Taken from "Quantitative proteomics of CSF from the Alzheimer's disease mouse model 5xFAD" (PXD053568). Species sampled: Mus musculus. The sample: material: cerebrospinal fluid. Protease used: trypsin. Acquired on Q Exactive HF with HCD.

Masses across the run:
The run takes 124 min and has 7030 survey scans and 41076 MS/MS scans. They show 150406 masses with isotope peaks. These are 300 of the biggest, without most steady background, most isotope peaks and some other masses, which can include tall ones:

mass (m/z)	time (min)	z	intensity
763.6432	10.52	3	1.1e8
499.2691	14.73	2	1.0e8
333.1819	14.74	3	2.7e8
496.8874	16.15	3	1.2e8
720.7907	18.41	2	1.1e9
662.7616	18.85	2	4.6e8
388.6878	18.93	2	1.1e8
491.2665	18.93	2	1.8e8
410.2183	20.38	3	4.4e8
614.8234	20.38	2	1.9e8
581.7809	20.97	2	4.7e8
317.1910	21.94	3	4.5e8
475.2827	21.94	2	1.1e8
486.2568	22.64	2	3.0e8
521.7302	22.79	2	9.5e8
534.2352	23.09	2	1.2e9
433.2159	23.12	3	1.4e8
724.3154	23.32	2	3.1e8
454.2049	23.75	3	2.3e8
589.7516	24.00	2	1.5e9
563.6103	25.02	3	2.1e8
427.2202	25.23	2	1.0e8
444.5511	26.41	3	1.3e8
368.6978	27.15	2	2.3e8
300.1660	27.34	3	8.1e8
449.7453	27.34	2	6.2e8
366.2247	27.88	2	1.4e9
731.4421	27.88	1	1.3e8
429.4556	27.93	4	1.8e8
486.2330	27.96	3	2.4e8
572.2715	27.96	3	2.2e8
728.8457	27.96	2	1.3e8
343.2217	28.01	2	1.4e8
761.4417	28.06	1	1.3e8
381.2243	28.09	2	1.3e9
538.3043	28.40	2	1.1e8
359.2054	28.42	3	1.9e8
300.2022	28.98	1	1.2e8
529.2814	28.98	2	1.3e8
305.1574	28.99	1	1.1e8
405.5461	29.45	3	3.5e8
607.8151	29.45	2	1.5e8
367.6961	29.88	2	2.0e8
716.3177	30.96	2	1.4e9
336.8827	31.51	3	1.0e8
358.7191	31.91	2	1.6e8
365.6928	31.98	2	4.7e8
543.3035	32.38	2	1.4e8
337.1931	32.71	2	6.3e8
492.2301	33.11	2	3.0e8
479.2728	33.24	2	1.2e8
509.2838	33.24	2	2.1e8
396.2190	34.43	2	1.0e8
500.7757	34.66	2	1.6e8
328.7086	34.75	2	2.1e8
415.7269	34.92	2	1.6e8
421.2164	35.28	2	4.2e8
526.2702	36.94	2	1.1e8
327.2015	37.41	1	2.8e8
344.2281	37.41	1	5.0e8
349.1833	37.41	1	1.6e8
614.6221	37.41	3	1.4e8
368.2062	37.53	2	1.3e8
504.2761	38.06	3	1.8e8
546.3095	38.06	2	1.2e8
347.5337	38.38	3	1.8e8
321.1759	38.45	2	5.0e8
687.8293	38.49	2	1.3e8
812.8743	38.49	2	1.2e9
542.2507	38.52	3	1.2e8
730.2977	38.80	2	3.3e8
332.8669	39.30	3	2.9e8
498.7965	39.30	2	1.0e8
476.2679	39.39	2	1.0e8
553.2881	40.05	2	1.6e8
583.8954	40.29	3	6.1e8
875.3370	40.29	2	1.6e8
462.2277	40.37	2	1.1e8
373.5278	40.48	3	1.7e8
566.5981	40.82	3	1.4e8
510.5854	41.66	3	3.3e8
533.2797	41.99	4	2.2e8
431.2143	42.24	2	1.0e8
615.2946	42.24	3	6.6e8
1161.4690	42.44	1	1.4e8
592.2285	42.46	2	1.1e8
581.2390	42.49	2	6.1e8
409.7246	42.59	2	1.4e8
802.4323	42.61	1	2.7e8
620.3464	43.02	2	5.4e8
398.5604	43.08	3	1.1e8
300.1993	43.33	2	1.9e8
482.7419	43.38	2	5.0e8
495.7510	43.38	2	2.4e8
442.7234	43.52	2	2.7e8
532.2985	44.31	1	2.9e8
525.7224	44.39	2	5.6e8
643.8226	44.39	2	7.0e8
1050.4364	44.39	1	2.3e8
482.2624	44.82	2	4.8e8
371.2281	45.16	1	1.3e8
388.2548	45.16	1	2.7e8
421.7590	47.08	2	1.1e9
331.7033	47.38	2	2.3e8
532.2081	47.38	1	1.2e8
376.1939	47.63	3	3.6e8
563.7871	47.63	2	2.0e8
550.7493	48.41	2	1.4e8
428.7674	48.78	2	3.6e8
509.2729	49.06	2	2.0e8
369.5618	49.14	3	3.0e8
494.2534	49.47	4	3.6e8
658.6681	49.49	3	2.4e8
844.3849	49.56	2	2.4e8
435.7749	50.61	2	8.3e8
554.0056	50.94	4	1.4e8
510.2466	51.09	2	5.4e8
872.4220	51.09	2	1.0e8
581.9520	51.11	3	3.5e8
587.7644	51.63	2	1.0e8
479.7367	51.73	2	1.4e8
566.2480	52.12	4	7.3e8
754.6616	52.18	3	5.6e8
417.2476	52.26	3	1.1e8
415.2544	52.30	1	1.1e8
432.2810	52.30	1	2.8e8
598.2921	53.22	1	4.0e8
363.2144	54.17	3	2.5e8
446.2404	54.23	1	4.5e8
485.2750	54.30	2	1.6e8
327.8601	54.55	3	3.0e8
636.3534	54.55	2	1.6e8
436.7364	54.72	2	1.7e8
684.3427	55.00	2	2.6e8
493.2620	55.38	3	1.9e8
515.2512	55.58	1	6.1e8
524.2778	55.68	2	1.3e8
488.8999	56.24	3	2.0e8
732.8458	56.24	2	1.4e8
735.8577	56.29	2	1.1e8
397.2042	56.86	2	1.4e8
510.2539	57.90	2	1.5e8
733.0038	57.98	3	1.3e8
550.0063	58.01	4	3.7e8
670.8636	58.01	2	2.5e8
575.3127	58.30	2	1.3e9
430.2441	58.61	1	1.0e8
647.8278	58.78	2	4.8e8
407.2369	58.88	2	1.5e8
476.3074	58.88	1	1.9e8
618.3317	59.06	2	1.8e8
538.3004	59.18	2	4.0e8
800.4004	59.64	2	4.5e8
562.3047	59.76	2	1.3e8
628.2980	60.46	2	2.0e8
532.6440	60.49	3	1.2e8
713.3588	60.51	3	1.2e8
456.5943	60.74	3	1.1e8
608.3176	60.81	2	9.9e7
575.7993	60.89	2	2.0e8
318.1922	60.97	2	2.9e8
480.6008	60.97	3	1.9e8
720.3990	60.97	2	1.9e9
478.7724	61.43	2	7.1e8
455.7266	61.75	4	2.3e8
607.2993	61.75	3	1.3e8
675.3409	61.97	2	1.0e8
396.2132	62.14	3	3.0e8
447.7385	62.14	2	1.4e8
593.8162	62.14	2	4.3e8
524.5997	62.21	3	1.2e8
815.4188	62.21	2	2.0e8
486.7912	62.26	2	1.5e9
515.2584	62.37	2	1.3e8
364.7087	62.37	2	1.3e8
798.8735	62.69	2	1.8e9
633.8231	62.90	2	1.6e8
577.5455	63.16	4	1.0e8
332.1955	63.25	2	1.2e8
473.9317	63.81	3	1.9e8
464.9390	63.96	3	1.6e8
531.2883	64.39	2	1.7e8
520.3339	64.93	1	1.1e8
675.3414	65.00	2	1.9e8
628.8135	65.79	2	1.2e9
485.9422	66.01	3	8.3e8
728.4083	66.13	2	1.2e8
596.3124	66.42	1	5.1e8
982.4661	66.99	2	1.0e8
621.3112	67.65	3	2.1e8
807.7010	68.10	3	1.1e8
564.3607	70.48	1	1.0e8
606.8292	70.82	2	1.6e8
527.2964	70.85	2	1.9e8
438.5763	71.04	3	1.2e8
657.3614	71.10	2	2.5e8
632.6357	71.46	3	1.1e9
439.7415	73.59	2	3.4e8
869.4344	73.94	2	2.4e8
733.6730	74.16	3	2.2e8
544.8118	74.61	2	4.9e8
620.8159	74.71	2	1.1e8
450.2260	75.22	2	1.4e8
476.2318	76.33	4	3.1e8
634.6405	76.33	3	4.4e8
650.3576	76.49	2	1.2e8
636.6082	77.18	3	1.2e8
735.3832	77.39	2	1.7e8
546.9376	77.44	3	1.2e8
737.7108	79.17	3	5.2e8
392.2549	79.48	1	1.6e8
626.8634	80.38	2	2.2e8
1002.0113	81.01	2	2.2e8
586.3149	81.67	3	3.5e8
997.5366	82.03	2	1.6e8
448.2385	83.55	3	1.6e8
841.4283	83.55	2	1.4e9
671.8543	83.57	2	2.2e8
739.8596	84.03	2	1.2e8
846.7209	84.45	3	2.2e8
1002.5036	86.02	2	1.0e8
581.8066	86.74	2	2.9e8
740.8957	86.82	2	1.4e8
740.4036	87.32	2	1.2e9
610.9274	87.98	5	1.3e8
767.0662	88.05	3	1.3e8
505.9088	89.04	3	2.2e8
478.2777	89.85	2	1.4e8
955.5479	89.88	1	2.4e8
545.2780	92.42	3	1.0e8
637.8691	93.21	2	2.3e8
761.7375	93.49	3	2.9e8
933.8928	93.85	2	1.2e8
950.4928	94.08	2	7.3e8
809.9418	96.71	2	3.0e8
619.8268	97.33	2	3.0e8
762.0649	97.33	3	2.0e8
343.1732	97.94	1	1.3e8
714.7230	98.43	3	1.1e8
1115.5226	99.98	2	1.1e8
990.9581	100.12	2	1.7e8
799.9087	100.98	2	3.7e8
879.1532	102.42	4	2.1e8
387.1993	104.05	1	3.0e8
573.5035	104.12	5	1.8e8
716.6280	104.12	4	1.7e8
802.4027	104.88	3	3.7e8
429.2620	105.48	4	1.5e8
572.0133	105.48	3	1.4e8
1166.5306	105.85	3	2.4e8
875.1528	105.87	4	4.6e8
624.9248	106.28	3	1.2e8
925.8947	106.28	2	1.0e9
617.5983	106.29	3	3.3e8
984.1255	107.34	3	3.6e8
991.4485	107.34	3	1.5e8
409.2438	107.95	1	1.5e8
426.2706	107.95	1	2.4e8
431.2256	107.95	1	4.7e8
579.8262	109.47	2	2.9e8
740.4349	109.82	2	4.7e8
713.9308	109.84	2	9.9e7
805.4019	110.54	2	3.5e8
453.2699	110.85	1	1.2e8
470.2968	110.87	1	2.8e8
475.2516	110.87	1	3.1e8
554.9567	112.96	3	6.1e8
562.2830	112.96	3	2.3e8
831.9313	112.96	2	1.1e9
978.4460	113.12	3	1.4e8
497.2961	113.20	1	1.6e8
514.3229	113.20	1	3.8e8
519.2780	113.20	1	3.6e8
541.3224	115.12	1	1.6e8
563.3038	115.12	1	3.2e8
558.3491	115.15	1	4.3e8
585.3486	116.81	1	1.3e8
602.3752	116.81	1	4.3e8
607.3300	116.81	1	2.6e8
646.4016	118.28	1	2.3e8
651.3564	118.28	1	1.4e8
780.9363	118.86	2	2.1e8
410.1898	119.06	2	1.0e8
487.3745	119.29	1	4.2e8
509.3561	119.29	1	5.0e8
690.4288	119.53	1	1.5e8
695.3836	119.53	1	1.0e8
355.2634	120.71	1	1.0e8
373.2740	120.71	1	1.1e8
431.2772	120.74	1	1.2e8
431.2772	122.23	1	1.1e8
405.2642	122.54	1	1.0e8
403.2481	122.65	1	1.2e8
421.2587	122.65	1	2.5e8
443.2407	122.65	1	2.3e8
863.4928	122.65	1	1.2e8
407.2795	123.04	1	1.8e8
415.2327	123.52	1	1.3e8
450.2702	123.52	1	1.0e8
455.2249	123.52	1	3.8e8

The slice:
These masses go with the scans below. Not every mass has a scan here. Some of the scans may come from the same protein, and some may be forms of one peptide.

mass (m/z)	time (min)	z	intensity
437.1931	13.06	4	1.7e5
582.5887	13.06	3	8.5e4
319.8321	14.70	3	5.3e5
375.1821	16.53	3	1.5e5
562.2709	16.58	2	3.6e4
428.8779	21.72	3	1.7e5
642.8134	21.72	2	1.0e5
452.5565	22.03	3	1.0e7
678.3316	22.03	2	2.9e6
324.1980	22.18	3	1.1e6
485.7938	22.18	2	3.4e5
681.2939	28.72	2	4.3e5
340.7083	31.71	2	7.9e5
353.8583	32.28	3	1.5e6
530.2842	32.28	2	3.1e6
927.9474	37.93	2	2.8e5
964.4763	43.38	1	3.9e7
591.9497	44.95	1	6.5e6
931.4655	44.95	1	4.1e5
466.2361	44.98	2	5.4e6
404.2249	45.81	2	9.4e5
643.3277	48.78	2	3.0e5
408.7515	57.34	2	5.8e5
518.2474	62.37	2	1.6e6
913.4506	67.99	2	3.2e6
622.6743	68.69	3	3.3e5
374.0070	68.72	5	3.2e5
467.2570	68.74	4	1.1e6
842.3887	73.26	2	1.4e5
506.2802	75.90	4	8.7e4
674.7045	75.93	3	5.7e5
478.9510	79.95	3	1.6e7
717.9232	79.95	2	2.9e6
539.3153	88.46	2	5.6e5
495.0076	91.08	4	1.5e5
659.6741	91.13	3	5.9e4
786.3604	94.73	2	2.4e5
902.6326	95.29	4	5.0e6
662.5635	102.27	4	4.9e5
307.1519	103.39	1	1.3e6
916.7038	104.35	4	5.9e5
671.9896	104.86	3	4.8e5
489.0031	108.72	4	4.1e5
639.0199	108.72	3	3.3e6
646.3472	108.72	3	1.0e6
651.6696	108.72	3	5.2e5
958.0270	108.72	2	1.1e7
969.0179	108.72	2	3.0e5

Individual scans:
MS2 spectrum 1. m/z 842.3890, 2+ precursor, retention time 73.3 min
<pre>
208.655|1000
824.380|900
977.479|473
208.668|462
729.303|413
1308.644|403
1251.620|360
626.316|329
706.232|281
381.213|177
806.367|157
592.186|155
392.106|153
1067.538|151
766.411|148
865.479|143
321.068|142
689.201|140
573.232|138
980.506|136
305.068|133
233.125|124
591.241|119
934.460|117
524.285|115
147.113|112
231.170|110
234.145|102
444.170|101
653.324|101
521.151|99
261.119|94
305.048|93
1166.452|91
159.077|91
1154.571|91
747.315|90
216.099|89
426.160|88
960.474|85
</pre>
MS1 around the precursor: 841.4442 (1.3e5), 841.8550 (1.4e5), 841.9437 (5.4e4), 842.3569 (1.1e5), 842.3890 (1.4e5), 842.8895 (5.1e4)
Interpreted peaks:
y4	524.29
y5 +E	653.32
y6 +I	766.41
y7 +V	865.48
y8 +D	980.51
y9 +S	1067.54
y10 +S	1154.57
y11 +P	1251.62
y11^2+	626.32
y12 +G	1308.64
b2 +SA	159.08
b3 +G	216.10
Rank 1: SAGC[Carbamidomethyl]GPSSDVIETFTR
Estimated probability: 99%
Source protein: Contactin-1 (Cntn1, P12960)

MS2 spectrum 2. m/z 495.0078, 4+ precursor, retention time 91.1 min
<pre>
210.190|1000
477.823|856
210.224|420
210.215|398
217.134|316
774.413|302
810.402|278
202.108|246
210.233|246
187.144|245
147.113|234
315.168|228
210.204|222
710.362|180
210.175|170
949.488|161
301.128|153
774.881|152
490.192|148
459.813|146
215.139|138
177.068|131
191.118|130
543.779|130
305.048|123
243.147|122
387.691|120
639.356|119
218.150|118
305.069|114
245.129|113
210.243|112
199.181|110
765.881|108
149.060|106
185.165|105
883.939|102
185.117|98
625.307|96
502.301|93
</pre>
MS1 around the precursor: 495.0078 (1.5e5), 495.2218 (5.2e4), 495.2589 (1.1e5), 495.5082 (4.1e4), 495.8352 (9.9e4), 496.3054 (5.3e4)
Interpreted peaks:
y1 +K	147.11
y2 +A	218.15
y5 +NGL	502.30
y6 +H	639.36
y8 +FY	949.49
y9^2+ +H	543.78
y10^2+ +Y	625.31
y12^2+ +GL	710.36
y13^2+ +E	774.88
y14^2+ +A	810.40
y15^2+ +F	883.94
y13-18^2+	765.88
Rank 1: LPFAEGLYHFYHNGLAK
Estimated probability: 99%
Source protein: Neuroendocrine convertase 2 (Pcsk2, P21661)

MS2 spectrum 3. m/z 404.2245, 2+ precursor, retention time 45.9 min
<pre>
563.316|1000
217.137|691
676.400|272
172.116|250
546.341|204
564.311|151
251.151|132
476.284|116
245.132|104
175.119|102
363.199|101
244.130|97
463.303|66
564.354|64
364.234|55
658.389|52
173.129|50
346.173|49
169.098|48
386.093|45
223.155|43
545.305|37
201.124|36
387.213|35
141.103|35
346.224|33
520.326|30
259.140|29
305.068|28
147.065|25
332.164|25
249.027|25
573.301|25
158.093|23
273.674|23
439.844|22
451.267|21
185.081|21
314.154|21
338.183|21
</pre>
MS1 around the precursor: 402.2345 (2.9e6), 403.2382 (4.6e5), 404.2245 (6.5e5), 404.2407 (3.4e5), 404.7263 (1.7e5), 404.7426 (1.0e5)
Interpreted peaks:
y1 +R	175.12
y3 +TS	363.20
y5 +TV	563.32
y6 +L	676.40
b2 +ML	245.13
y1-17	158.09
y5-18	545.31
y6-18	658.39
a2	217.14
int(TV-28)	173.13
int(TV)	201.12
Rank 1: MLTVTSR
Estimated probability: 85%
Source protein: T complex protein-10 (A2N6K9)

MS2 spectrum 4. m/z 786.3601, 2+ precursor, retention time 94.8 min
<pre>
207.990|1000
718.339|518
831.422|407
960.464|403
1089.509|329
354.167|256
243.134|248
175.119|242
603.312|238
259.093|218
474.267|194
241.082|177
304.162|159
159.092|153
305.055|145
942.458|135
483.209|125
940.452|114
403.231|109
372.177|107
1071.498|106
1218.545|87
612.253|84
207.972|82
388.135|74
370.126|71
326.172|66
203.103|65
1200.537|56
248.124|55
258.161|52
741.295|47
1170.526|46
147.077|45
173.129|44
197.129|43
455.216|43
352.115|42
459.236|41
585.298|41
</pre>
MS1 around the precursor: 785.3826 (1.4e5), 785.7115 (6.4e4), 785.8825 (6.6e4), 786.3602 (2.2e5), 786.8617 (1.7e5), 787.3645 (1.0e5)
Interpreted peaks:
y1 +R	175.12
y2 +E	304.16
y3 +V	403.23
y4 +A	474.27
y5 +E	603.31
y6 +D	718.34
y7 +L	831.42
y8 +E	960.46
y9 +E	1089.51
y10 +E	1218.55
b2 +[Gln->pyro-Glu]-QE	241.08
b3 +L	354.17
b4 +E	483.21
b5 +E	612.25
b6 +E	741.30
y5-18	585.30
y8-18	942.46
y9-18	1071.50
y10-18	1200.54
a3	326.17
a4	455.22
int(EL)	243.13
int(EE)	259.09
int(EEE-18)	370.13
int(ELE)	372.18
int(EEE)	388.14
Rank 1: [Gln->pyro-Glu]-QELEEELDEAVER
Estimated probability: 99%
Source protein: Neuroendocrine convertase 2 (Pcsk2, P21661)

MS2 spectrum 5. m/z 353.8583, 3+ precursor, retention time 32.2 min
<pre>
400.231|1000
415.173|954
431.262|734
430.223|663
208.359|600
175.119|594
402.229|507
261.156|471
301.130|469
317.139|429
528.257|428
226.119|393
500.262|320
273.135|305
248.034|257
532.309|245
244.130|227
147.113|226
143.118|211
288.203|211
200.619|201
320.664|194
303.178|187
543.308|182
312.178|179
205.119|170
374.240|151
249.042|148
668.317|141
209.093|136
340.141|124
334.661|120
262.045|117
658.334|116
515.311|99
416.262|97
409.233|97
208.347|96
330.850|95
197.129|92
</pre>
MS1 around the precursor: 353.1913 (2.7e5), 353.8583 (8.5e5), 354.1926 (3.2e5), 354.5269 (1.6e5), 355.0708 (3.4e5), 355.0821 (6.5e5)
Interpreted peaks:
y1 +K	147.11
y2 +N	261.16
y3 +L	374.24
y4 +G	431.26
y5 +T	532.31
b2 +HY	301.13
b4 +GG	415.17
b5 +L	528.26
y2-17	244.13
b3-18	340.14
b7-18	668.32
b7-18^2+	334.66
a2	273.14
a5	500.26
Rank 1: HYGGLTGLNK
Estimated probability: 99%
Source protein: Phosphoglycerate mutase 2 (Pgam2, O70250) (or a close relative)

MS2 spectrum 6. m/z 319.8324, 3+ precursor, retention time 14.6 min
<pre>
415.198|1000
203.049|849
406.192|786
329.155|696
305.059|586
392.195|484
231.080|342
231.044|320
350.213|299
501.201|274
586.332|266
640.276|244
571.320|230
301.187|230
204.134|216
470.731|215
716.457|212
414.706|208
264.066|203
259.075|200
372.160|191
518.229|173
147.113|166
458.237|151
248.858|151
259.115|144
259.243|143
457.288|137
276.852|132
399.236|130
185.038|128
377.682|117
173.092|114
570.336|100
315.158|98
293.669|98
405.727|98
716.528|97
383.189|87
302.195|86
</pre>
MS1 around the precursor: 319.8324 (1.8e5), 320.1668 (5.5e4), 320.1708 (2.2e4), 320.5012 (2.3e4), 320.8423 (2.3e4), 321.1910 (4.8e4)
Interpreted peaks:
y1 +K	147.11
y2 +G	204.13
y3 +P	301.19
y4 +R	457.29
y5 +E	586.33
y5^2+	293.67
y6^2+ +L	350.21
y7^2+ +E[Dehydrated]	405.73
b2 +M[Oxidation]E[Dehydrated]	259.08
b3 +L	372.16
b4 +E	501.20
b5^2+ +R	329.16
b6^2+ +P	377.68
b7^2+ +G	406.19
b5-17	640.28
a2	231.08
int(LER)	399.24
Rank 1: M[Oxidation]E[Dehydrated]LERPGK
Estimated probability: 90%
Source protein: Fibrinogen alpha chain (Fga, E9PV24)

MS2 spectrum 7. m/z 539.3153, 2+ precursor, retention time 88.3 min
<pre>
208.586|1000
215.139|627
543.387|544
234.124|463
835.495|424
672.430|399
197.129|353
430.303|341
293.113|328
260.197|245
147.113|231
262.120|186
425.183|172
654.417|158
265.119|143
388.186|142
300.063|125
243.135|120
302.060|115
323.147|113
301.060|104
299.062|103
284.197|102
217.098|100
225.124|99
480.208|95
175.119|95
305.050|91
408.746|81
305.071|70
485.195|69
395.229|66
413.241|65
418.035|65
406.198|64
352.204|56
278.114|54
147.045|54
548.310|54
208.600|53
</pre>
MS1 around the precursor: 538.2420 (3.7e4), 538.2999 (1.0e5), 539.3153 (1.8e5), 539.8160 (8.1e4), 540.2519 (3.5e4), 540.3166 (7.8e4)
Interpreted peaks:
y1 +K	147.11
y2 +L	260.20
y4 +GL	430.30
y5 +L	543.39
y6 +E	672.43
y7 +Y	835.50
b2 +EL	243.14
b3 +Y	406.20
y6-18	654.42
b2-18	225.12
b3-18	388.19
a2	215.14
int(YE-28)	265.12
int(LGL)	284.20
int(YE)	293.11
int(ELGL)	413.24
Rank 1: ELYELGLLK
Estimated probability: 99%
Source protein: Glutaminyl-peptide cyclotransferase (Qpct, Q9CYK2)

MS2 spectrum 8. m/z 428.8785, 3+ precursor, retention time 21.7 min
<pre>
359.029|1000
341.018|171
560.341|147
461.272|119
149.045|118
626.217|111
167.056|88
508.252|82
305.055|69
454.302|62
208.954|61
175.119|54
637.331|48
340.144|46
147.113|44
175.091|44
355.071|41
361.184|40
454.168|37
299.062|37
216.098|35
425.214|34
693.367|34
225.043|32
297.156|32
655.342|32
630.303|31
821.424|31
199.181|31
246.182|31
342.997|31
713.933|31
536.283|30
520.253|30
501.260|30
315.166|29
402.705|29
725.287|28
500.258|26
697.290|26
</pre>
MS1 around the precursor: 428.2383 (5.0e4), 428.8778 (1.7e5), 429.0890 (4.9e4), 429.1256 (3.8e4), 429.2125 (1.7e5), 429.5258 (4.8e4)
Interpreted peaks:
y1 +K	147.11
y2 +V	246.18
y4 +SQ	461.27
y5 +V	560.34
b5	454.17
b7 +DG	626.22
b8 +V	725.29
a8	697.29
Rank 1: HSDGGDGVVSQVK
Estimated probability: 99%
Source protein: Contactin-1 (Cntn1, P12960)

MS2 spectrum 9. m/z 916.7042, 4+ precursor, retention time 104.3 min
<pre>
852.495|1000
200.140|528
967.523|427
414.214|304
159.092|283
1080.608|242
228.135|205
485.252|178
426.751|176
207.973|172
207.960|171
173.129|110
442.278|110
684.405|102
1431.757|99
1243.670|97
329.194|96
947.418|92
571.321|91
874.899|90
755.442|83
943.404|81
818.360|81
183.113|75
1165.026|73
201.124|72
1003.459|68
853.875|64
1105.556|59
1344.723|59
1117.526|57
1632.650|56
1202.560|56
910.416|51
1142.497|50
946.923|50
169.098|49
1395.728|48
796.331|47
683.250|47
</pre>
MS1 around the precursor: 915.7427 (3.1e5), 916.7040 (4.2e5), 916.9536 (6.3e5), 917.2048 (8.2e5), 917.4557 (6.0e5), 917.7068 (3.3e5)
Interpreted peaks:
y3 +GPR	329.19
y4 +L	442.28
y5 +E	571.32
y6 +L	684.41
y7 +A	755.44
y8 +P	852.50
y8^2+	426.75
y9 +D	967.52
y10 +L	1080.61
y11 +Y	1243.67
y12 +T	1344.72
y13 +S	1431.76
b2 +NL	228.14
b3 +W	414.21
b4 +A	485.25
b22-17^2+	1202.56
a2	200.14
int(AP)	169.10
int(LS-28)	173.13
int(LS-18)	183.11
int(LS)	201.12
imm W	159.09
Rank 1: NLWAPVADTHEGHITSDM[Oxidation]QLSTYLDPALELGPR
Estimated probability: 90%
Source protein: V-type proton ATPase subunit S1 (Atp6ap1, Q9R1Q9)

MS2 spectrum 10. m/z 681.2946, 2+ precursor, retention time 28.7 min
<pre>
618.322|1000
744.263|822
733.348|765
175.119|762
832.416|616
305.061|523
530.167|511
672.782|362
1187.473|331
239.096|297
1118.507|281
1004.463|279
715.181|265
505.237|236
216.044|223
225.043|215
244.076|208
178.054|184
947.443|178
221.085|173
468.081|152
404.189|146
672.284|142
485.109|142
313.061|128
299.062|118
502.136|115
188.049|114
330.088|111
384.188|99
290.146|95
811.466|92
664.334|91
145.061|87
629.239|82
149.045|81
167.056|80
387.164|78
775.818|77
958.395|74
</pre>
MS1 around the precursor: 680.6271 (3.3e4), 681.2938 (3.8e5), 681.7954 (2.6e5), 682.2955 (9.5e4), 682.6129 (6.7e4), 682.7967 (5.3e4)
Interpreted peaks: none made
Rank 1: no confident match

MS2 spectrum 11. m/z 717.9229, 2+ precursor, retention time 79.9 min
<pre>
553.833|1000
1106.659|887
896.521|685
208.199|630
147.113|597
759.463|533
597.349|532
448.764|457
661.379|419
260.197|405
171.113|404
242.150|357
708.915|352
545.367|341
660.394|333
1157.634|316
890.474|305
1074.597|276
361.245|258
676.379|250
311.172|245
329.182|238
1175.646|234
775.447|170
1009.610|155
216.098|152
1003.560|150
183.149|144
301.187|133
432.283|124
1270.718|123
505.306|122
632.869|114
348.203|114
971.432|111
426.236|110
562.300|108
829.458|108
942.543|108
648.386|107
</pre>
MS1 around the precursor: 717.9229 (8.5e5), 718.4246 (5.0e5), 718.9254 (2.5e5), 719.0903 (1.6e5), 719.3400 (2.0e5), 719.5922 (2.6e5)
Interpreted peaks:
y1 +K	147.11
y2 +L	260.20
y3 +T	361.25
y4 +A	432.28
y5 +L	545.37
y6 +D	660.39
y7 +V	759.46
y8 +H	896.52
y8^2+	448.76
y9 +L	1009.61
y9^2+	505.31
y10 +P	1106.66
y10^2+	553.83
y11^2+ +S	597.35
y12^2+ +A	632.87
y13^2+ +G	661.38
b2 +LG	171.11
b3 +A	242.15
b4 +S	329.18
b5 +P	426.24
b7 +LH	676.38
b8 +V	775.45
b9 +D	890.47
b10 +L	1003.56
b11 +A	1074.60
b12 +T	1175.65
b4-18	311.17
b12-18	1157.63
b13-18	1270.72
a4	301.19
a7	648.39
parent-18^2+	708.92
int(GAS)	216.10
int(PLH)	348.20
int(PLHVD)	562.30
Rank 1: LGASPLHVDLATLK
Estimated probability: 99%
Source protein: V-type proton ATPase subunit S1 (Atp6ap1, Q9R1Q9)

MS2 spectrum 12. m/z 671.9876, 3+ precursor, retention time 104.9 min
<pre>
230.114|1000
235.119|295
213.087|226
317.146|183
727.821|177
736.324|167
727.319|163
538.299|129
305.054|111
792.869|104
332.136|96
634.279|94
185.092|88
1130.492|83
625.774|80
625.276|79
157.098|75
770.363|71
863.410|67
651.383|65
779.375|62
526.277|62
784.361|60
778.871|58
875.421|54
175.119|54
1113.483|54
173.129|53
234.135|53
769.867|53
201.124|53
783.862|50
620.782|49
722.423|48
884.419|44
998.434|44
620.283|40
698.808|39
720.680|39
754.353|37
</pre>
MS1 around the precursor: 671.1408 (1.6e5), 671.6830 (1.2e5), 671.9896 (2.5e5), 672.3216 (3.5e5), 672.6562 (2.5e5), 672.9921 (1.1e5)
Interpreted peaks:
y2 +PN	230.11
y3 +S	317.15
b2 +HP	235.12
b7	754.35
b10 +FDN	1130.49
b11^2+ +H	634.28
b13^2+ +FG	736.32
b14^2+ +L	792.87
y2-17	213.09
b3-18	332.14
b9-18	998.43
b11-18^2+	625.28
b12-18^2+	698.81
b13-18^2+	727.32
b14-18^2+	783.86
b16-17^2+	884.42
int(SP-28)	157.10
int(LS-28)	173.13
int(SP)	185.09
int(LS)	201.12
b11-18^2+ isotope	625.77
b13-18^2+ isotope	727.82
b14-18^2+ isotope	784.36
Rank 1: HPDLSGFFDNHFGLISPN
Estimated probability: 90%
Source protein: Fibrinogen alpha chain (Fga, E9PV24)

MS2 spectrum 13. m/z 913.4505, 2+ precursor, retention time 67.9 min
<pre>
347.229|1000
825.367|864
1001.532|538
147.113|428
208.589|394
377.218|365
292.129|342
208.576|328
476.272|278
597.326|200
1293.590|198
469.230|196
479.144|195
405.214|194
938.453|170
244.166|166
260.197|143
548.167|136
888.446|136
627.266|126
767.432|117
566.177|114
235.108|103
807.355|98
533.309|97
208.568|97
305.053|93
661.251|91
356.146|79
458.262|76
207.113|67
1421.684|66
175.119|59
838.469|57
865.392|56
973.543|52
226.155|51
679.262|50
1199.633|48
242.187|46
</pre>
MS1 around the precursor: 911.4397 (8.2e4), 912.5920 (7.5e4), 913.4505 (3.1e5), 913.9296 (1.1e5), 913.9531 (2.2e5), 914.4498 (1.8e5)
Interpreted peaks:
y1 +K	147.11
y2 +L	260.20
y3 +S	347.23
y4 +E	476.27
y5 +C[Trioxidation]	627.27
y7 +PT	825.37
y8 +L	938.45
y11 +PEE	1293.59
y12 +K	1421.68
b2 +YA	235.11
b3 +G	292.13
b4 +L	405.21
b5 +K	533.31
b8 +PEE	888.45
b9 +L	1001.53
b11 +PT	1199.63
y2-18	242.19
y4-18	458.26
y7-18	807.36
a2	207.11
a4	377.22
a9	973.54
int(KP)	226.16
int(PEE)	356.15
int(PEEL)	469.23
int(PTC[Trioxidation]E)	479.14
int(PTC[Trioxidation]ES)	566.18
int(PTC[Trioxidation]ESL)	679.26
Rank 1: YAGLKPEELPTC[Trioxidation]ESLK
Estimated probability: 90%
Source protein: Phosphoglycerate mutase 2 (Pgam2, O70250)

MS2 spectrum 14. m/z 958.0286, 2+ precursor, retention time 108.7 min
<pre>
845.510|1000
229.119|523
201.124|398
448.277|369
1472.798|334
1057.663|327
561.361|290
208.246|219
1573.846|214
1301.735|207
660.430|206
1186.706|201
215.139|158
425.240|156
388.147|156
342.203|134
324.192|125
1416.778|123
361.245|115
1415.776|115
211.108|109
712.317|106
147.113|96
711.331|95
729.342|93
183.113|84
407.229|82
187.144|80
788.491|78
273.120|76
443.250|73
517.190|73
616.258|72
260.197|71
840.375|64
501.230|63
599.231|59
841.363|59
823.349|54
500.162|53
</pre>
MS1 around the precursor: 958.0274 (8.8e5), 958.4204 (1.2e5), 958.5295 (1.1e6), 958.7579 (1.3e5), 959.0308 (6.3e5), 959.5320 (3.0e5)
Interpreted peaks:
y1 +K	147.11
y2 +L	260.20
y3 +T	361.25
y4 +S	448.28
y5 +L	561.36
y6 +V	660.43
y7 +Q	788.49
y8 +G	845.51
y10 +VI	1057.66
y11 +E	1186.71
y12 +D	1301.74
y13 +N	1415.78
y14 +G	1472.80
y15 +T	1573.85
b2 +EV	229.12
b3 +L	342.20
b4 +T	443.25
b7 +GND	729.34
b2-18	211.11
b3-18	324.19
b4-18	425.24
b7-18	711.33
b7-17	712.32
b8-18	840.38
b8-17	841.36
a2	201.12
int(LT-28)	187.14
int(LT)	215.14
int(TGN)	273.12
int(TGND)	388.15
y13 isotope	1416.78
Rank 1: EVLTGNDEVIGQVLSTLK
Estimated probability: 99%
Source protein: V-type proton ATPase subunit S1 (Atp6ap1, Q9R1Q9)

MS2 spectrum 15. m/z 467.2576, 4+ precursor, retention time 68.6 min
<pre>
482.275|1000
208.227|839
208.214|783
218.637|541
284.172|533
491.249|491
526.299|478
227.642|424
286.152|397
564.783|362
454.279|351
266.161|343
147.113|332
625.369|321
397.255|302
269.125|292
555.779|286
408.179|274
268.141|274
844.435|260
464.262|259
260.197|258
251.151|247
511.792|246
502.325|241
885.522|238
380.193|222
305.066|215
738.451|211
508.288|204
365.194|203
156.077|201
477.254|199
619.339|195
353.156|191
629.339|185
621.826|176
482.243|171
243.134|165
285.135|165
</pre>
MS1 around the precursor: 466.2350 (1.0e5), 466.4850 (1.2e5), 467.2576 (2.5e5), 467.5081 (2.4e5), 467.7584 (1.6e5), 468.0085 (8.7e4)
Interpreted peaks:
y1 +K	147.11
y2 +H	284.17
y3 +L	397.26
y4 +E	526.30
y5 +V	625.37
y6 +L	738.45
y7 +F	885.52
y8^2+ +H	511.79
y10^2+ +TN	619.34
b2 +ER	286.15
b4 +PV	482.28
b5 +F	629.34
b7 +TN	844.44
b8^2+ +H	491.25
b9^2+ +F	564.78
y2-18	266.16
y4-18	508.29
b2-18	268.14
b2-17	269.13
b3-18	365.19
b4-18	464.26
b8-18^2+	482.24
b9-18^2+	555.78
a4	454.28
int(EL)	243.13
int(LH)	251.15
int(HF)	285.14
int(TNH)	353.16
int(ELH)	380.19
Rank 1: ERPVFTNHFLVELHK
Estimated probability: 99%
Source protein: Neuroendocrine convertase 2 (Pcsk2, P21661)

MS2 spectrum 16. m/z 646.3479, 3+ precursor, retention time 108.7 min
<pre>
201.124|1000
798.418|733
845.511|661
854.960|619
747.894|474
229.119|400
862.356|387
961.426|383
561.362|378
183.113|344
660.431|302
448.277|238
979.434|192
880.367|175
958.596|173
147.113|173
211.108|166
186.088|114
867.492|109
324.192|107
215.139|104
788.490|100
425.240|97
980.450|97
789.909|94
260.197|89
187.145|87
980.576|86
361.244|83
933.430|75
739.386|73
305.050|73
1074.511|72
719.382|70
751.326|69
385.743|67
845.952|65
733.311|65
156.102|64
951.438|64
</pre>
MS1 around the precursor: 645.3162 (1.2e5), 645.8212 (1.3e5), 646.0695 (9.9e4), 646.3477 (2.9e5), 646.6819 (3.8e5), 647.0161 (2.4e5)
Compared with scan 14, the neutral mass is about 21.98 Da heavier. The peaks in common include that scan's y1, y2, y3, y4, y5, y6, y7 and y8.
Interpreted peaks:
y1 +K	147.11
y2 +L	260.20
y3 +T	361.24
y4 +S	448.28
y5 +L	561.36
y6 +V	660.43
y7 +Q	788.49
y8 +G	845.51
y9 +I	958.60
y13^2+	719.38
y14^2+ +G	747.89
y15^2+ +T	798.42
y16^2+ +L	854.96
b2 +EV	229.12
b8	880.37
b9 +V	979.43
y7-18^2+	385.74
y14-17^2+	739.39
y15-17^2+	789.91
y16-18^2+	845.95
b2-18	211.11
b3-18	324.19
b4-18	425.24
b8-18	862.36
b9-18	961.43
b10-18	1074.51
a2	201.12
a9	951.44
int(GQ)	186.09
int(LT-28)	187.15
int(LT)	215.14
Rank 1: EVLTGNDEVIGQVLSTLK plus a sodium ion in place of a proton (+21.982 Da), site not determined
Estimated probability: 90%
Source protein: V-type proton ATPase subunit S1 (Atp6ap1, Q9R1Q9)

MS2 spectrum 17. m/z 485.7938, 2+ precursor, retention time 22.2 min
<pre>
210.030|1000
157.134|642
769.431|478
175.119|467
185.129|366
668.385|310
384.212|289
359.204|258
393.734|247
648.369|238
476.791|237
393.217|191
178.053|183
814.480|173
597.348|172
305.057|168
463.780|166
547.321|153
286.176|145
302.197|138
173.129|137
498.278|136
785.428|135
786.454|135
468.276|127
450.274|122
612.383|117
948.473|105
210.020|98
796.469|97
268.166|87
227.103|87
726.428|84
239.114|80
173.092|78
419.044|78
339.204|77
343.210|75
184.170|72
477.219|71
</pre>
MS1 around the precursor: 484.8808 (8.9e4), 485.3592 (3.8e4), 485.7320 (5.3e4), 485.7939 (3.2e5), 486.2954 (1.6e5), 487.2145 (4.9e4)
Interpreted peaks:
y1 +R	175.12
y3 +PS	359.20
y6^2+ +AVR	343.21
y7 +T	786.45
y7^2+	393.73
y8^2+ +L	450.27
b2 +AL	185.13
b3 +T	286.18
b6 +AVR	612.38
b8 +PS	796.47
y4-17	498.28
y5-17	597.35
y6-17	668.39
y7-17	769.43
b3-18	268.17
b4-18	339.20
a2	157.13
parent-18^2+	476.79
int(TA)	173.09
Rank 1: ALTAVRPSR
Estimated probability: 99%
Source protein: V-type proton ATPase subunit S1 (Atp6ap1, Q9R1Q9)

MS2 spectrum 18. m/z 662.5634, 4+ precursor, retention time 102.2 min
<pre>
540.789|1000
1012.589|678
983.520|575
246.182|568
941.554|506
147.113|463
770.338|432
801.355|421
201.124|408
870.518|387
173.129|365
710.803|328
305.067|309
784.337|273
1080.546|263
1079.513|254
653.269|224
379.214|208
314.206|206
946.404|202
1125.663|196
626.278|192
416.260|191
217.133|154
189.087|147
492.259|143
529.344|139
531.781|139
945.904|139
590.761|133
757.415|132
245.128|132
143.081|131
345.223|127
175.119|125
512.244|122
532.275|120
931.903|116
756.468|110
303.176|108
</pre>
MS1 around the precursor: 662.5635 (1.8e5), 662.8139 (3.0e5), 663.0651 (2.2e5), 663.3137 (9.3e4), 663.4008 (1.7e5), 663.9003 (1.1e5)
Interpreted peaks:
y1 +K	147.11
y2 +V	246.18
y6	757.42
y6^2+	379.21
y8 +PE	983.52
y8^2+	492.26
y9^2+ +P	540.79
y18^2+	1079.51
b2 +ST	189.09
y9-18^2+	531.78
y9-17^2+	532.28
int(PEER)	512.24
Rank 1: STEATLSFGYLDPFPPEERPEVK with a calcium ion in place of two protons (+37.947 Da); the site is not settled
Estimated probability: 40%
Source protein: Contactin-1 (Cntn1, P12960), if the peptide is right

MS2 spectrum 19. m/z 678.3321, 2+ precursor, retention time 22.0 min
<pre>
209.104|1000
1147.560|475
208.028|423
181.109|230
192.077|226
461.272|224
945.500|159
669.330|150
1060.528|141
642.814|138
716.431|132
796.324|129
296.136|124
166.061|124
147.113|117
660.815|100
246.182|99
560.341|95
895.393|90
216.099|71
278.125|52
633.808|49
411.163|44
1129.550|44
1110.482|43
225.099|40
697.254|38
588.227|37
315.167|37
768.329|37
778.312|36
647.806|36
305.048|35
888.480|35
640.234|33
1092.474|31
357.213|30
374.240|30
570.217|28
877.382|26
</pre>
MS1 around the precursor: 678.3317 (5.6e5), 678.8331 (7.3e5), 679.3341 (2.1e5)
Compared with scan 8, this peptide measures about 71.04 Da heavier. Recurring here: that scan's y1, y2, y4 and y5. Moved by the same mass: scan 8's b7 to 697.25 (b8 here), b8 to 796.32 (b9 here).
Interpreted peaks:
y1 +K	147.11
y2 +V	246.18
y3 +Q	374.24
y4 +S	461.27
y5 +V	560.34
y7 +GV	716.43
y9 +GD	888.48
y10 +G	945.50
y11 +D	1060.53
y12 +S	1147.56
y13^2+ +H	642.81
b2 +AH	209.10
b3 +S	296.14
b4 +D	411.16
b7 +GGD	640.23
b8 +G	697.25
b9 +V	796.32
b10 +V	895.39
b12 +SQ	1110.48
y3-17	357.21
y12-18	1129.55
y13-18^2+	633.81
b3-18	278.13
b9-18	778.31
b10-18	877.38
b12-18	1092.47
a2	181.11
a9	768.33
parent-18^2+	669.33
int(SQ)	216.10
int(HS)	225.10
int(VSQ)	315.17
Rank 1: AHSDGGDGVVSQVK
Estimated probability: 99%
Source protein: Contactin-1 (Cntn1, P12960)

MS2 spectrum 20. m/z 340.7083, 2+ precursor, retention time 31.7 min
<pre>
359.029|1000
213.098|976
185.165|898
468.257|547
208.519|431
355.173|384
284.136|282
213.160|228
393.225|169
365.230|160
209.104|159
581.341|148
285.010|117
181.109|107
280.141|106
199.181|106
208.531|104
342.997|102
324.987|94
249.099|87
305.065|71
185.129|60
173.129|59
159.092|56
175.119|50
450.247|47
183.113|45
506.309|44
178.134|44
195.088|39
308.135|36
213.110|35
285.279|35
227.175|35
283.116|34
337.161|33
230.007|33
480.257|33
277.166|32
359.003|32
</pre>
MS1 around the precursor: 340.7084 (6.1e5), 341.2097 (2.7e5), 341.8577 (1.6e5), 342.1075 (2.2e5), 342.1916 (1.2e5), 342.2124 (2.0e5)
Interpreted peaks:
y2 +HG	213.10
y3 +A	284.14
y4 +A	355.17
y5 +I	468.26
y6 +L	581.34
b2 +VL	213.16
y2-18	195.09
y4-18	337.16
a2	185.17
int(AH-28)	181.11
int(IA)	185.13
int(LI-28)	199.18
int(AH)	209.10
int(LI)	227.18
int(AAH)	280.14
int(IAAH)	393.23
Rank 1: VLIAAHG
Estimated probability: 99%
Source protein: Phosphoglycerate mutase 2 (Pgam2, O70250) (or a close relative)

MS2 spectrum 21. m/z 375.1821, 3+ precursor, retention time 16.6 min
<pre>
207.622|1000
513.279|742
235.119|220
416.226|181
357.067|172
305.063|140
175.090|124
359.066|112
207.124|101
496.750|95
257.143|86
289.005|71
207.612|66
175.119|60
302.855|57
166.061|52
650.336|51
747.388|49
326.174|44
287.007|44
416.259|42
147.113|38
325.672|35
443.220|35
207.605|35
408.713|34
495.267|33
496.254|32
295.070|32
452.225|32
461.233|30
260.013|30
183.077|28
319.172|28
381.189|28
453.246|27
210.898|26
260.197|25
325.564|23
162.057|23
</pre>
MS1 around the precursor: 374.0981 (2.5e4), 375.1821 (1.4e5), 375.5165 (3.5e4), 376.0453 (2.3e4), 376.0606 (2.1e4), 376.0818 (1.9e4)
Interpreted peaks:
y1 +R	175.12
y3 +GS	319.17
y4 +P	416.23
y5 +P	513.28
y5^2+	257.14
y6 +H	650.34
y6^2+	325.67
y7 +P	747.39
y9^2+ +SS	461.23
y10^2+ +A	496.75
y5-18	495.27
y5-17	496.25
y8-18^2+	408.71
y9-18^2+	452.23
a2	175.09
Rank 1: MASSPHPPGSR
Estimated probability: 99%
Source protein: Glutaminyl-peptide cyclotransferase (Qpct, Q9CYK2)

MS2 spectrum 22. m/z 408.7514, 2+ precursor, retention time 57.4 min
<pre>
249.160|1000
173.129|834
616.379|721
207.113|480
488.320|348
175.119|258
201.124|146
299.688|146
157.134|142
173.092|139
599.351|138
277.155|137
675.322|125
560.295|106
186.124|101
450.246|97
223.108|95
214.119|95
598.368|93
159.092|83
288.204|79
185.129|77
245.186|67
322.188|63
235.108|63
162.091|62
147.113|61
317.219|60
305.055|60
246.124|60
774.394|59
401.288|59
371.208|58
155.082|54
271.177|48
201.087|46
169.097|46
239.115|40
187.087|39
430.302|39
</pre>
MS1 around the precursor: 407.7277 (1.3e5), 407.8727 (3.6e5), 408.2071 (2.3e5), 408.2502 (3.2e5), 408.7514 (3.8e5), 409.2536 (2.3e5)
Interpreted peaks:
y1 +R	175.12
y2 +L	288.20
y3 +I	401.29
y4 +S	488.32
y5 +Q	616.38
b2 +SL	201.12
y2-17	271.18
y5-18	598.37
y5-17	599.35
y5-18^2+	299.69
a2	173.13
Rank 1: SLQSILR
Estimated probability: 99%
Source protein: Neuroendocrine convertase 2 (Pcsk2, P21661)

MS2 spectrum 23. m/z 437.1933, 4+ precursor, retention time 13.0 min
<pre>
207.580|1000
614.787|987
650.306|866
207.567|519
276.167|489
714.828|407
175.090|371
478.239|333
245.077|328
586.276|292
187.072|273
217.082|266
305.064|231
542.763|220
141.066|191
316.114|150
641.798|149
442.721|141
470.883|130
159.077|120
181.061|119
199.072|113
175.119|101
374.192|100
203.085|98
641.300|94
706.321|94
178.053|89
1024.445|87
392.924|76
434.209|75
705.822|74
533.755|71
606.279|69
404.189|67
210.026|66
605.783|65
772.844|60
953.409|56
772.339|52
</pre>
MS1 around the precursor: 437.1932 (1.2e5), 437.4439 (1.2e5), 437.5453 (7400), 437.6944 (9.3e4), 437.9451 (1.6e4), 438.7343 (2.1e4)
Interpreted peaks:
y1 +R	175.12
y2 +T	276.17
y6^2+	374.19
y7^2+ +H	442.72
y8^2+ +A	478.24
y9^2+ +E	542.76
y10^2+ +S	586.28
y11^2+ +G	614.79
y12^2+ +A	650.31
y13^2+ +E	714.83
y14^2+ +D	772.34
b2 +MA	203.09
y7-17^2+	434.21
y9-18^2+	533.76
y11-18^2+	605.78
y11-17^2+	606.28
y12-18^2+	641.30
y12-17^2+	641.80
y13-18^2+	705.82
y13-17^2+	706.32
a2	175.09
int(AD-28)	159.08
int(AD)	187.07
int(SE-18)	199.07
int(SE)	217.08
int(DE)	245.08
int(ADE)	316.11
y14^2+ isotope	772.84
Rank 1: MADEAGSEAHREGETR
Estimated probability: 99%
Source protein: Fibrinogen alpha chain (Fga, E9PV24)

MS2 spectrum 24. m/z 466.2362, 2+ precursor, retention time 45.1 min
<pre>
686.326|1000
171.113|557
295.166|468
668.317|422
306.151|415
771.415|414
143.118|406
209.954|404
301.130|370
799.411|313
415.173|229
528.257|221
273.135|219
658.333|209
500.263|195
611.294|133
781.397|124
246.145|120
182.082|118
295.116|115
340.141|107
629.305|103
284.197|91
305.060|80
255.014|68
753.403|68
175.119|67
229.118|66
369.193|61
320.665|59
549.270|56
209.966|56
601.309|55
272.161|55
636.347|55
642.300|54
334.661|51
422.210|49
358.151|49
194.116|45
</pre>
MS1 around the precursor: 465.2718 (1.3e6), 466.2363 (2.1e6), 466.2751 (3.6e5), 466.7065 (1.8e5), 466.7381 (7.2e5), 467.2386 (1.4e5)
Compared with scan 5, this peptide measures about 128.10 Da lighter. The peaks in common include scan 5's b2, b4 and b5. Shifted by that mass: scan 5's y3 to 246.15 (y2 here).
Interpreted peaks:
y2 +LN	246.15
b2 +HY	301.13
b3 +G	358.15
b4 +G	415.17
b5 +L	528.26
b6 +T	629.31
b7 +G	686.33
b8 +L	799.41
y2-17	229.12
b3-18	340.14
b6-18	611.29
b6-18^2+	306.15
b7-18	668.32
b7-18^2+	334.66
b8-18	781.40
a2	273.14
a5	500.26
a6	601.31
a7	658.33
a8	771.42
int(GL-28)	143.12
int(GL)	171.11
int(GLT)	272.16
Rank 1: HYGGLTGLN
Estimated probability: 99%
Source protein: Phosphoglycerate mutase 2 (Pgam2, O70250) (or a close relative)

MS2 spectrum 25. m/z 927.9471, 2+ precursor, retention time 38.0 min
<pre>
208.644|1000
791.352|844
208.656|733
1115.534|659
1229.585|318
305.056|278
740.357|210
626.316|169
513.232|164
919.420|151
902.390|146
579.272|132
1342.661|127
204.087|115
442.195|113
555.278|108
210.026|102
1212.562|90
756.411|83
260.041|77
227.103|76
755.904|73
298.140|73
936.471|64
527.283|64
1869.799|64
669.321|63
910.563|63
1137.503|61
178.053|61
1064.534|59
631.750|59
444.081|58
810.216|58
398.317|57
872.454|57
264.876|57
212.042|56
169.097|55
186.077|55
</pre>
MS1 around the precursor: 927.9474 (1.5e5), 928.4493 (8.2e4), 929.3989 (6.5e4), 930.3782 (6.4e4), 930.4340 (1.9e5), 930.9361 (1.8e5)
Interpreted peaks:
y6	579.27
y8 +PD	791.35
y9 +Q	919.42
y11 +PV	1115.53
y12 +N	1229.59
y13 +I	1342.66
b2 +AP	169.10
b3 +E	298.14
b5 +SQ	513.23
b6 +I	626.32
b7 +N	740.36
b9 +PV	936.47
b10 +Q	1064.53
y9-17	902.39
y12-17	1212.56
int(PE)	227.10
int(PESQ)	442.20
int(PESQI)	555.28
int(PESQIN)	669.32
Rank 1: APESQINPVQPDSNSSGK
Estimated probability: 90%
Source protein: Low-density lipoprotein receptor-related protein 11 (Lrp11, Q8CB67)

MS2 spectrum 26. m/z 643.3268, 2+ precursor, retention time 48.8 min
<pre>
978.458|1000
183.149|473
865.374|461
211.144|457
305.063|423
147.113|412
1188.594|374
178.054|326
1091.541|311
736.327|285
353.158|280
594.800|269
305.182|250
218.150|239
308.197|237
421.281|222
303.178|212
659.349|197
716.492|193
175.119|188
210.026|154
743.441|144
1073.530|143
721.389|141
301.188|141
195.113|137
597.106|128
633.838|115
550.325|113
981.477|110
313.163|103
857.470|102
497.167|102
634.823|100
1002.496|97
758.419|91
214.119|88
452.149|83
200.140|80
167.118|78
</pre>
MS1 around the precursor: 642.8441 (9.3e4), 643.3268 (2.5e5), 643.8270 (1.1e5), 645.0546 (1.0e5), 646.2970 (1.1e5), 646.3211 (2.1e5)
Interpreted peaks:
y1 +K	147.11
y2 +A	218.15
y3 +S	305.18
y7	736.33
y8 +E	865.37
y9 +I	978.46
y10 +I	1091.54
y11 +P	1188.59
y11^2+	594.80
b2 +PP	195.11
b3 +I	308.20
b4 +I	421.28
b5 +E	550.33
b7 +GN	721.39
b9 +ME	981.48
y2-18	200.14
y10-18	1073.53
a2	167.12
int(PI-28)	183.15
int(PI)	211.14
Rank 1: PPIIEGNMESAK
Estimated probability: 99%
Source protein: Contactin-1 (Cntn1, P12960)

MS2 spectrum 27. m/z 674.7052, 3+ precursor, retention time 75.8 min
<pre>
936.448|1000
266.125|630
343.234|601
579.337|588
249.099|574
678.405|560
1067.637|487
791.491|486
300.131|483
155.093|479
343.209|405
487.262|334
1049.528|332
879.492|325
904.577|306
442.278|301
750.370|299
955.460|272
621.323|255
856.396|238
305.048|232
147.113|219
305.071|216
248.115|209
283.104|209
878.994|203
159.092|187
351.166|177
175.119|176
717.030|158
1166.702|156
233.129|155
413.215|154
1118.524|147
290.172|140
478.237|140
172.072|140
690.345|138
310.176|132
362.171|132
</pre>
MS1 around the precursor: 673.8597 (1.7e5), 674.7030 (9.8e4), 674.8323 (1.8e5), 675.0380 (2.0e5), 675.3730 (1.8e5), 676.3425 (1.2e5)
Interpreted peaks:
y1 +R	175.12
y3 +PA	343.21
y4 +V	442.28
y5 +H	579.34
y5^2+	290.17
y6 +V	678.41
y7 +I	791.49
y8 +L	904.58
y9 +Y	1067.64
y10 +V	1166.70
y15^2+	878.99
b2 +HQ	266.13
b7	856.40
b8 +V	955.46
b8^2+	478.24
b9 +Y	1118.52
b2-18	248.12
b2-17	249.10
int(PYT)	362.17
int(PYTTQV)	690.35
y15^2+ isotope	879.49
Rank 1: HQPYTTQVYLIVHVPAR
Estimated probability: 99%
Source protein: IgLON family member 5 (Iglon5, Q8HW98)

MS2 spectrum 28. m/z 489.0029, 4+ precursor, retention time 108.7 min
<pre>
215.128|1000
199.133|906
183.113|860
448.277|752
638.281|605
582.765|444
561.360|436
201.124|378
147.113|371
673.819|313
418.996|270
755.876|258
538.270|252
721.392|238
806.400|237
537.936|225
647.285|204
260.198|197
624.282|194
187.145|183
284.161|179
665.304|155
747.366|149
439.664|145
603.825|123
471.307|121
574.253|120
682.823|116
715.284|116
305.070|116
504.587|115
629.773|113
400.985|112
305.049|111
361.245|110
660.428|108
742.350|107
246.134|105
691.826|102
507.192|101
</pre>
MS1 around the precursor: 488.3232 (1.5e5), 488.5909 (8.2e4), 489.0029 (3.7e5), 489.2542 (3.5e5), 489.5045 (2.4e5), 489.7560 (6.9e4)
Interpreted peaks:
y1 +K	147.11
y2 +L	260.20
y3 +T	361.25
y4 +S	448.28
y5 +L	561.36
y6 +V	660.43
y14^2+	755.88
y15^2+ +T	806.40
y11-18^2+	603.83
y14-17^2+	747.37
a2	201.12
Rank 1: EVLTGNDEVIGQVLSTLK, carrying a calcium ion in place of two protons (+37.947 Da) at an undetermined site
Estimated probability: 40%
Source protein: V-type proton ATPase subunit S1 (Atp6ap1, Q9R1Q9), if the peptide is right

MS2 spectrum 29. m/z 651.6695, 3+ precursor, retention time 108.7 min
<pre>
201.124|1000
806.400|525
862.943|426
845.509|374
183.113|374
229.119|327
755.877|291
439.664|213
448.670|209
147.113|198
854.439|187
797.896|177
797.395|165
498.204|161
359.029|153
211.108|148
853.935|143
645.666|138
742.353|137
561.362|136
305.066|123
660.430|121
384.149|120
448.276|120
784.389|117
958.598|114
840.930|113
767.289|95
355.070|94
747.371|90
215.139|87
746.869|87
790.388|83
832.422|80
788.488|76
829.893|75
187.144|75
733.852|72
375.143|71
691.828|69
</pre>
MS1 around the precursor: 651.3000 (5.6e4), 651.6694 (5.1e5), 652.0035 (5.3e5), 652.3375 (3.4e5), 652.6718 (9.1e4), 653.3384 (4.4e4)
Relative to scan 14, the neutral mass is about 37.94 Da heavier. Recurring here: that scan's b2, y1, y4, y5, y6, y7 and y8. Moved by the same mass: scan 14's b7 to 767.29.
Interpreted peaks:
y1 +K	147.11
y4 +STL	448.28
y5 +L	561.36
y6 +V	660.43
y7 +Q	788.49
y8 +G	845.51
y9 +I	958.60
y14^2+	755.88
y15^2+ +T	806.40
y16^2+ +L	862.94
b2 +EV	229.12
b7	767.29
y14-18^2+	746.87
y15-18^2+	797.40
y16-18^2+	853.94
b2-18	211.11
a2	201.12
parent-18^3+	645.67
int(LT-28)	187.14
int(LT)	215.14
y14-18^2+ isotope	747.37
y15-18^2+ isotope	797.90
y16-18^2+ isotope	854.44
Rank 1: EVLTGNDEVIGQVLSTLK with a calcium ion in place of two protons (+37.947 Da) (unlocalised)
Estimated probability: 90%
Source protein: V-type proton ATPase subunit S1 (Atp6ap1, Q9R1Q9)

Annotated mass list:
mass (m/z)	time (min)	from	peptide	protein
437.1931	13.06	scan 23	MADEAGSEAHREGETR	Fga
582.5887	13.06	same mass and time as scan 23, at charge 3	MADEAGSEAHREGETR	Fga
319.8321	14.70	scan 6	M[Oxidation]E[Dehydrated]LERPGK	Fga
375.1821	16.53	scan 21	MASSPHPPGSR	Qpct
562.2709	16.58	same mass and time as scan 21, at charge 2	MASSPHPPGSR	Qpct
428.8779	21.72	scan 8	HSDGGDGVVSQVK	Cntn1
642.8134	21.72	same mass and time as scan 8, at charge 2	HSDGGDGVVSQVK	Cntn1
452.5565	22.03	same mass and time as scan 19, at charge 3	AHSDGGDGVVSQVK	Cntn1
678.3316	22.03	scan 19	AHSDGGDGVVSQVK	Cntn1
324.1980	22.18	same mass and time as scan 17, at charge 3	ALTAVRPSR	Atp6ap1
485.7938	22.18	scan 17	ALTAVRPSR	Atp6ap1
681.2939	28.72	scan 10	no label	-
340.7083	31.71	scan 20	VLIAAHG	Pgam2 (or a close relative)
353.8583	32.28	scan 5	HYGGLTGLNK	Pgam2 (or a close relative)
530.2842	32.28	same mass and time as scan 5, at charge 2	HYGGLTGLNK	Pgam2 (or a close relative)
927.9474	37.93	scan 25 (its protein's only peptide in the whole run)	APESQINPVQPDSNSSGK	Lrp11 (rests on one peptide)
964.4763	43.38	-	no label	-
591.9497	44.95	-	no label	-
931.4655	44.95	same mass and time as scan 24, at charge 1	HYGGLTGLN	Pgam2 (or a close relative)
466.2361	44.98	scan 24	HYGGLTGLN	Pgam2 (or a close relative)
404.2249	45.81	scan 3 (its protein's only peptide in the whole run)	MLTVTSR	T complex protein-10 (A2N6K9) (rests on one peptide)
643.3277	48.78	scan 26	PPIIEGNMESAK	Cntn1
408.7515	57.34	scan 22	SLQSILR	Pcsk2
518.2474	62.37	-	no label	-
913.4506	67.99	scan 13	YAGLKPEELPTC[Trioxidation]ESLK	Pgam2
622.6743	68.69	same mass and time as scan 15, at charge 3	ERPVFTNHFLVELHK	Pcsk2
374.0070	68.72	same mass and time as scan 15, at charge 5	ERPVFTNHFLVELHK	Pcsk2
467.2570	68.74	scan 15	ERPVFTNHFLVELHK	Pcsk2
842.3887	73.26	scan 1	SAGC[Carbamidomethyl]GPSSDVIETFTR	Cntn1
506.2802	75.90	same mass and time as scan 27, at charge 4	HQPYTTQVYLIVHVPAR	Iglon5
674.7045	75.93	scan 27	HQPYTTQVYLIVHVPAR	Iglon5
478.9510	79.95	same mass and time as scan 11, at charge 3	LGASPLHVDLATLK	Atp6ap1
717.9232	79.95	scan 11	LGASPLHVDLATLK	Atp6ap1
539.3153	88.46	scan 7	ELYELGLLK	Qpct
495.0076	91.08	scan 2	LPFAEGLYHFYHNGLAK	Pcsk2
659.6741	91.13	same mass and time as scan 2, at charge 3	LPFAEGLYHFYHNGLAK	Pcsk2
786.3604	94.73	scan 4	[Gln->pyro-Glu]-QELEEELDEAVER	Pcsk2
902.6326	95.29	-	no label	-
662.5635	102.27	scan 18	STEATLSFGYLDPFPPEERPEVK and a calcium ion in place of two protons (+37.947 Da), position not fixed by the fragments (only a guess)	Cntn1, if the peptide is right
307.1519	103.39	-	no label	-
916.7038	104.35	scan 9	NLWAPVADTHEGHITSDM[Oxidation]QLSTYLDPALELGPR	Atp6ap1
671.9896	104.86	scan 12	HPDLSGFFDNHFGLISPN	Fga
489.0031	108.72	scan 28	EVLTGNDEVIGQVLSTLK, carrying a calcium ion in place of two protons (+37.947 Da) at an undetermined site (only a guess)	Atp6ap1, if the peptide is right
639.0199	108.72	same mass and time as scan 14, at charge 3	EVLTGNDEVIGQVLSTLK	Atp6ap1
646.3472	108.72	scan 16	EVLTGNDEVIGQVLSTLK plus a sodium ion in place of a proton (+21.982 Da), site not determined	Atp6ap1
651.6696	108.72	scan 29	EVLTGNDEVIGQVLSTLK, carrying a calcium ion in place of two protons (+37.947 Da) at an undetermined site	Atp6ap1
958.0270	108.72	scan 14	EVLTGNDEVIGQVLSTLK	Atp6ap1
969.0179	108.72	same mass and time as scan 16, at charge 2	EVLTGNDEVIGQVLSTLK with a sodium ion in place of a proton (+21.982 Da); the site is not settled	Atp6ap1

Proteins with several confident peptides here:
- Scans 1, 8, 19 and 26: 4 peptides of Contactin-1 (Cntn1, P12960). These scans cover residues 658-669, 888-903 and 980-993 of its 1020 residues. Scan 18 may belong here too.
- Scans 2, 4, 15 and 22: 4 peptides of Neuroendocrine convertase 2 (Pcsk2, P21661). These scans cover residues 25-39, 59-75 and 616-635 of its 637 residues.
- Scans 5, 13, 20 and 24: 4 peptides of Phosphoglycerate mutase 2 (Pgam2, O70250). These scans cover residues 91-100, 142-157 and 181-187 of its 253 residues. 3 of the peptides could also come from a close relative.
- Scans 6, 12 and 23: 3 peptides of Fibrinogen alpha chain (Fga, E9PV24). These scans cover residues 260-267, 461-478 and 525-540 of its 789 residues.
- Scans 7 and 21: 2 peptides of Glutaminyl-peptide cyclotransferase (Qpct, Q9CYK2). These scans cover residues 224-234 and 278-286 of its 362 residues.
- Scans 9, 11, 14, 16, 17 and 29: 4 peptides of V-type proton ATPase subunit S1 (Atp6ap1, Q9R1Q9). These scans cover residues 49-81, 146-159, 188-205 and 214-222 of its 463 residues. Scan 28 may belong here too.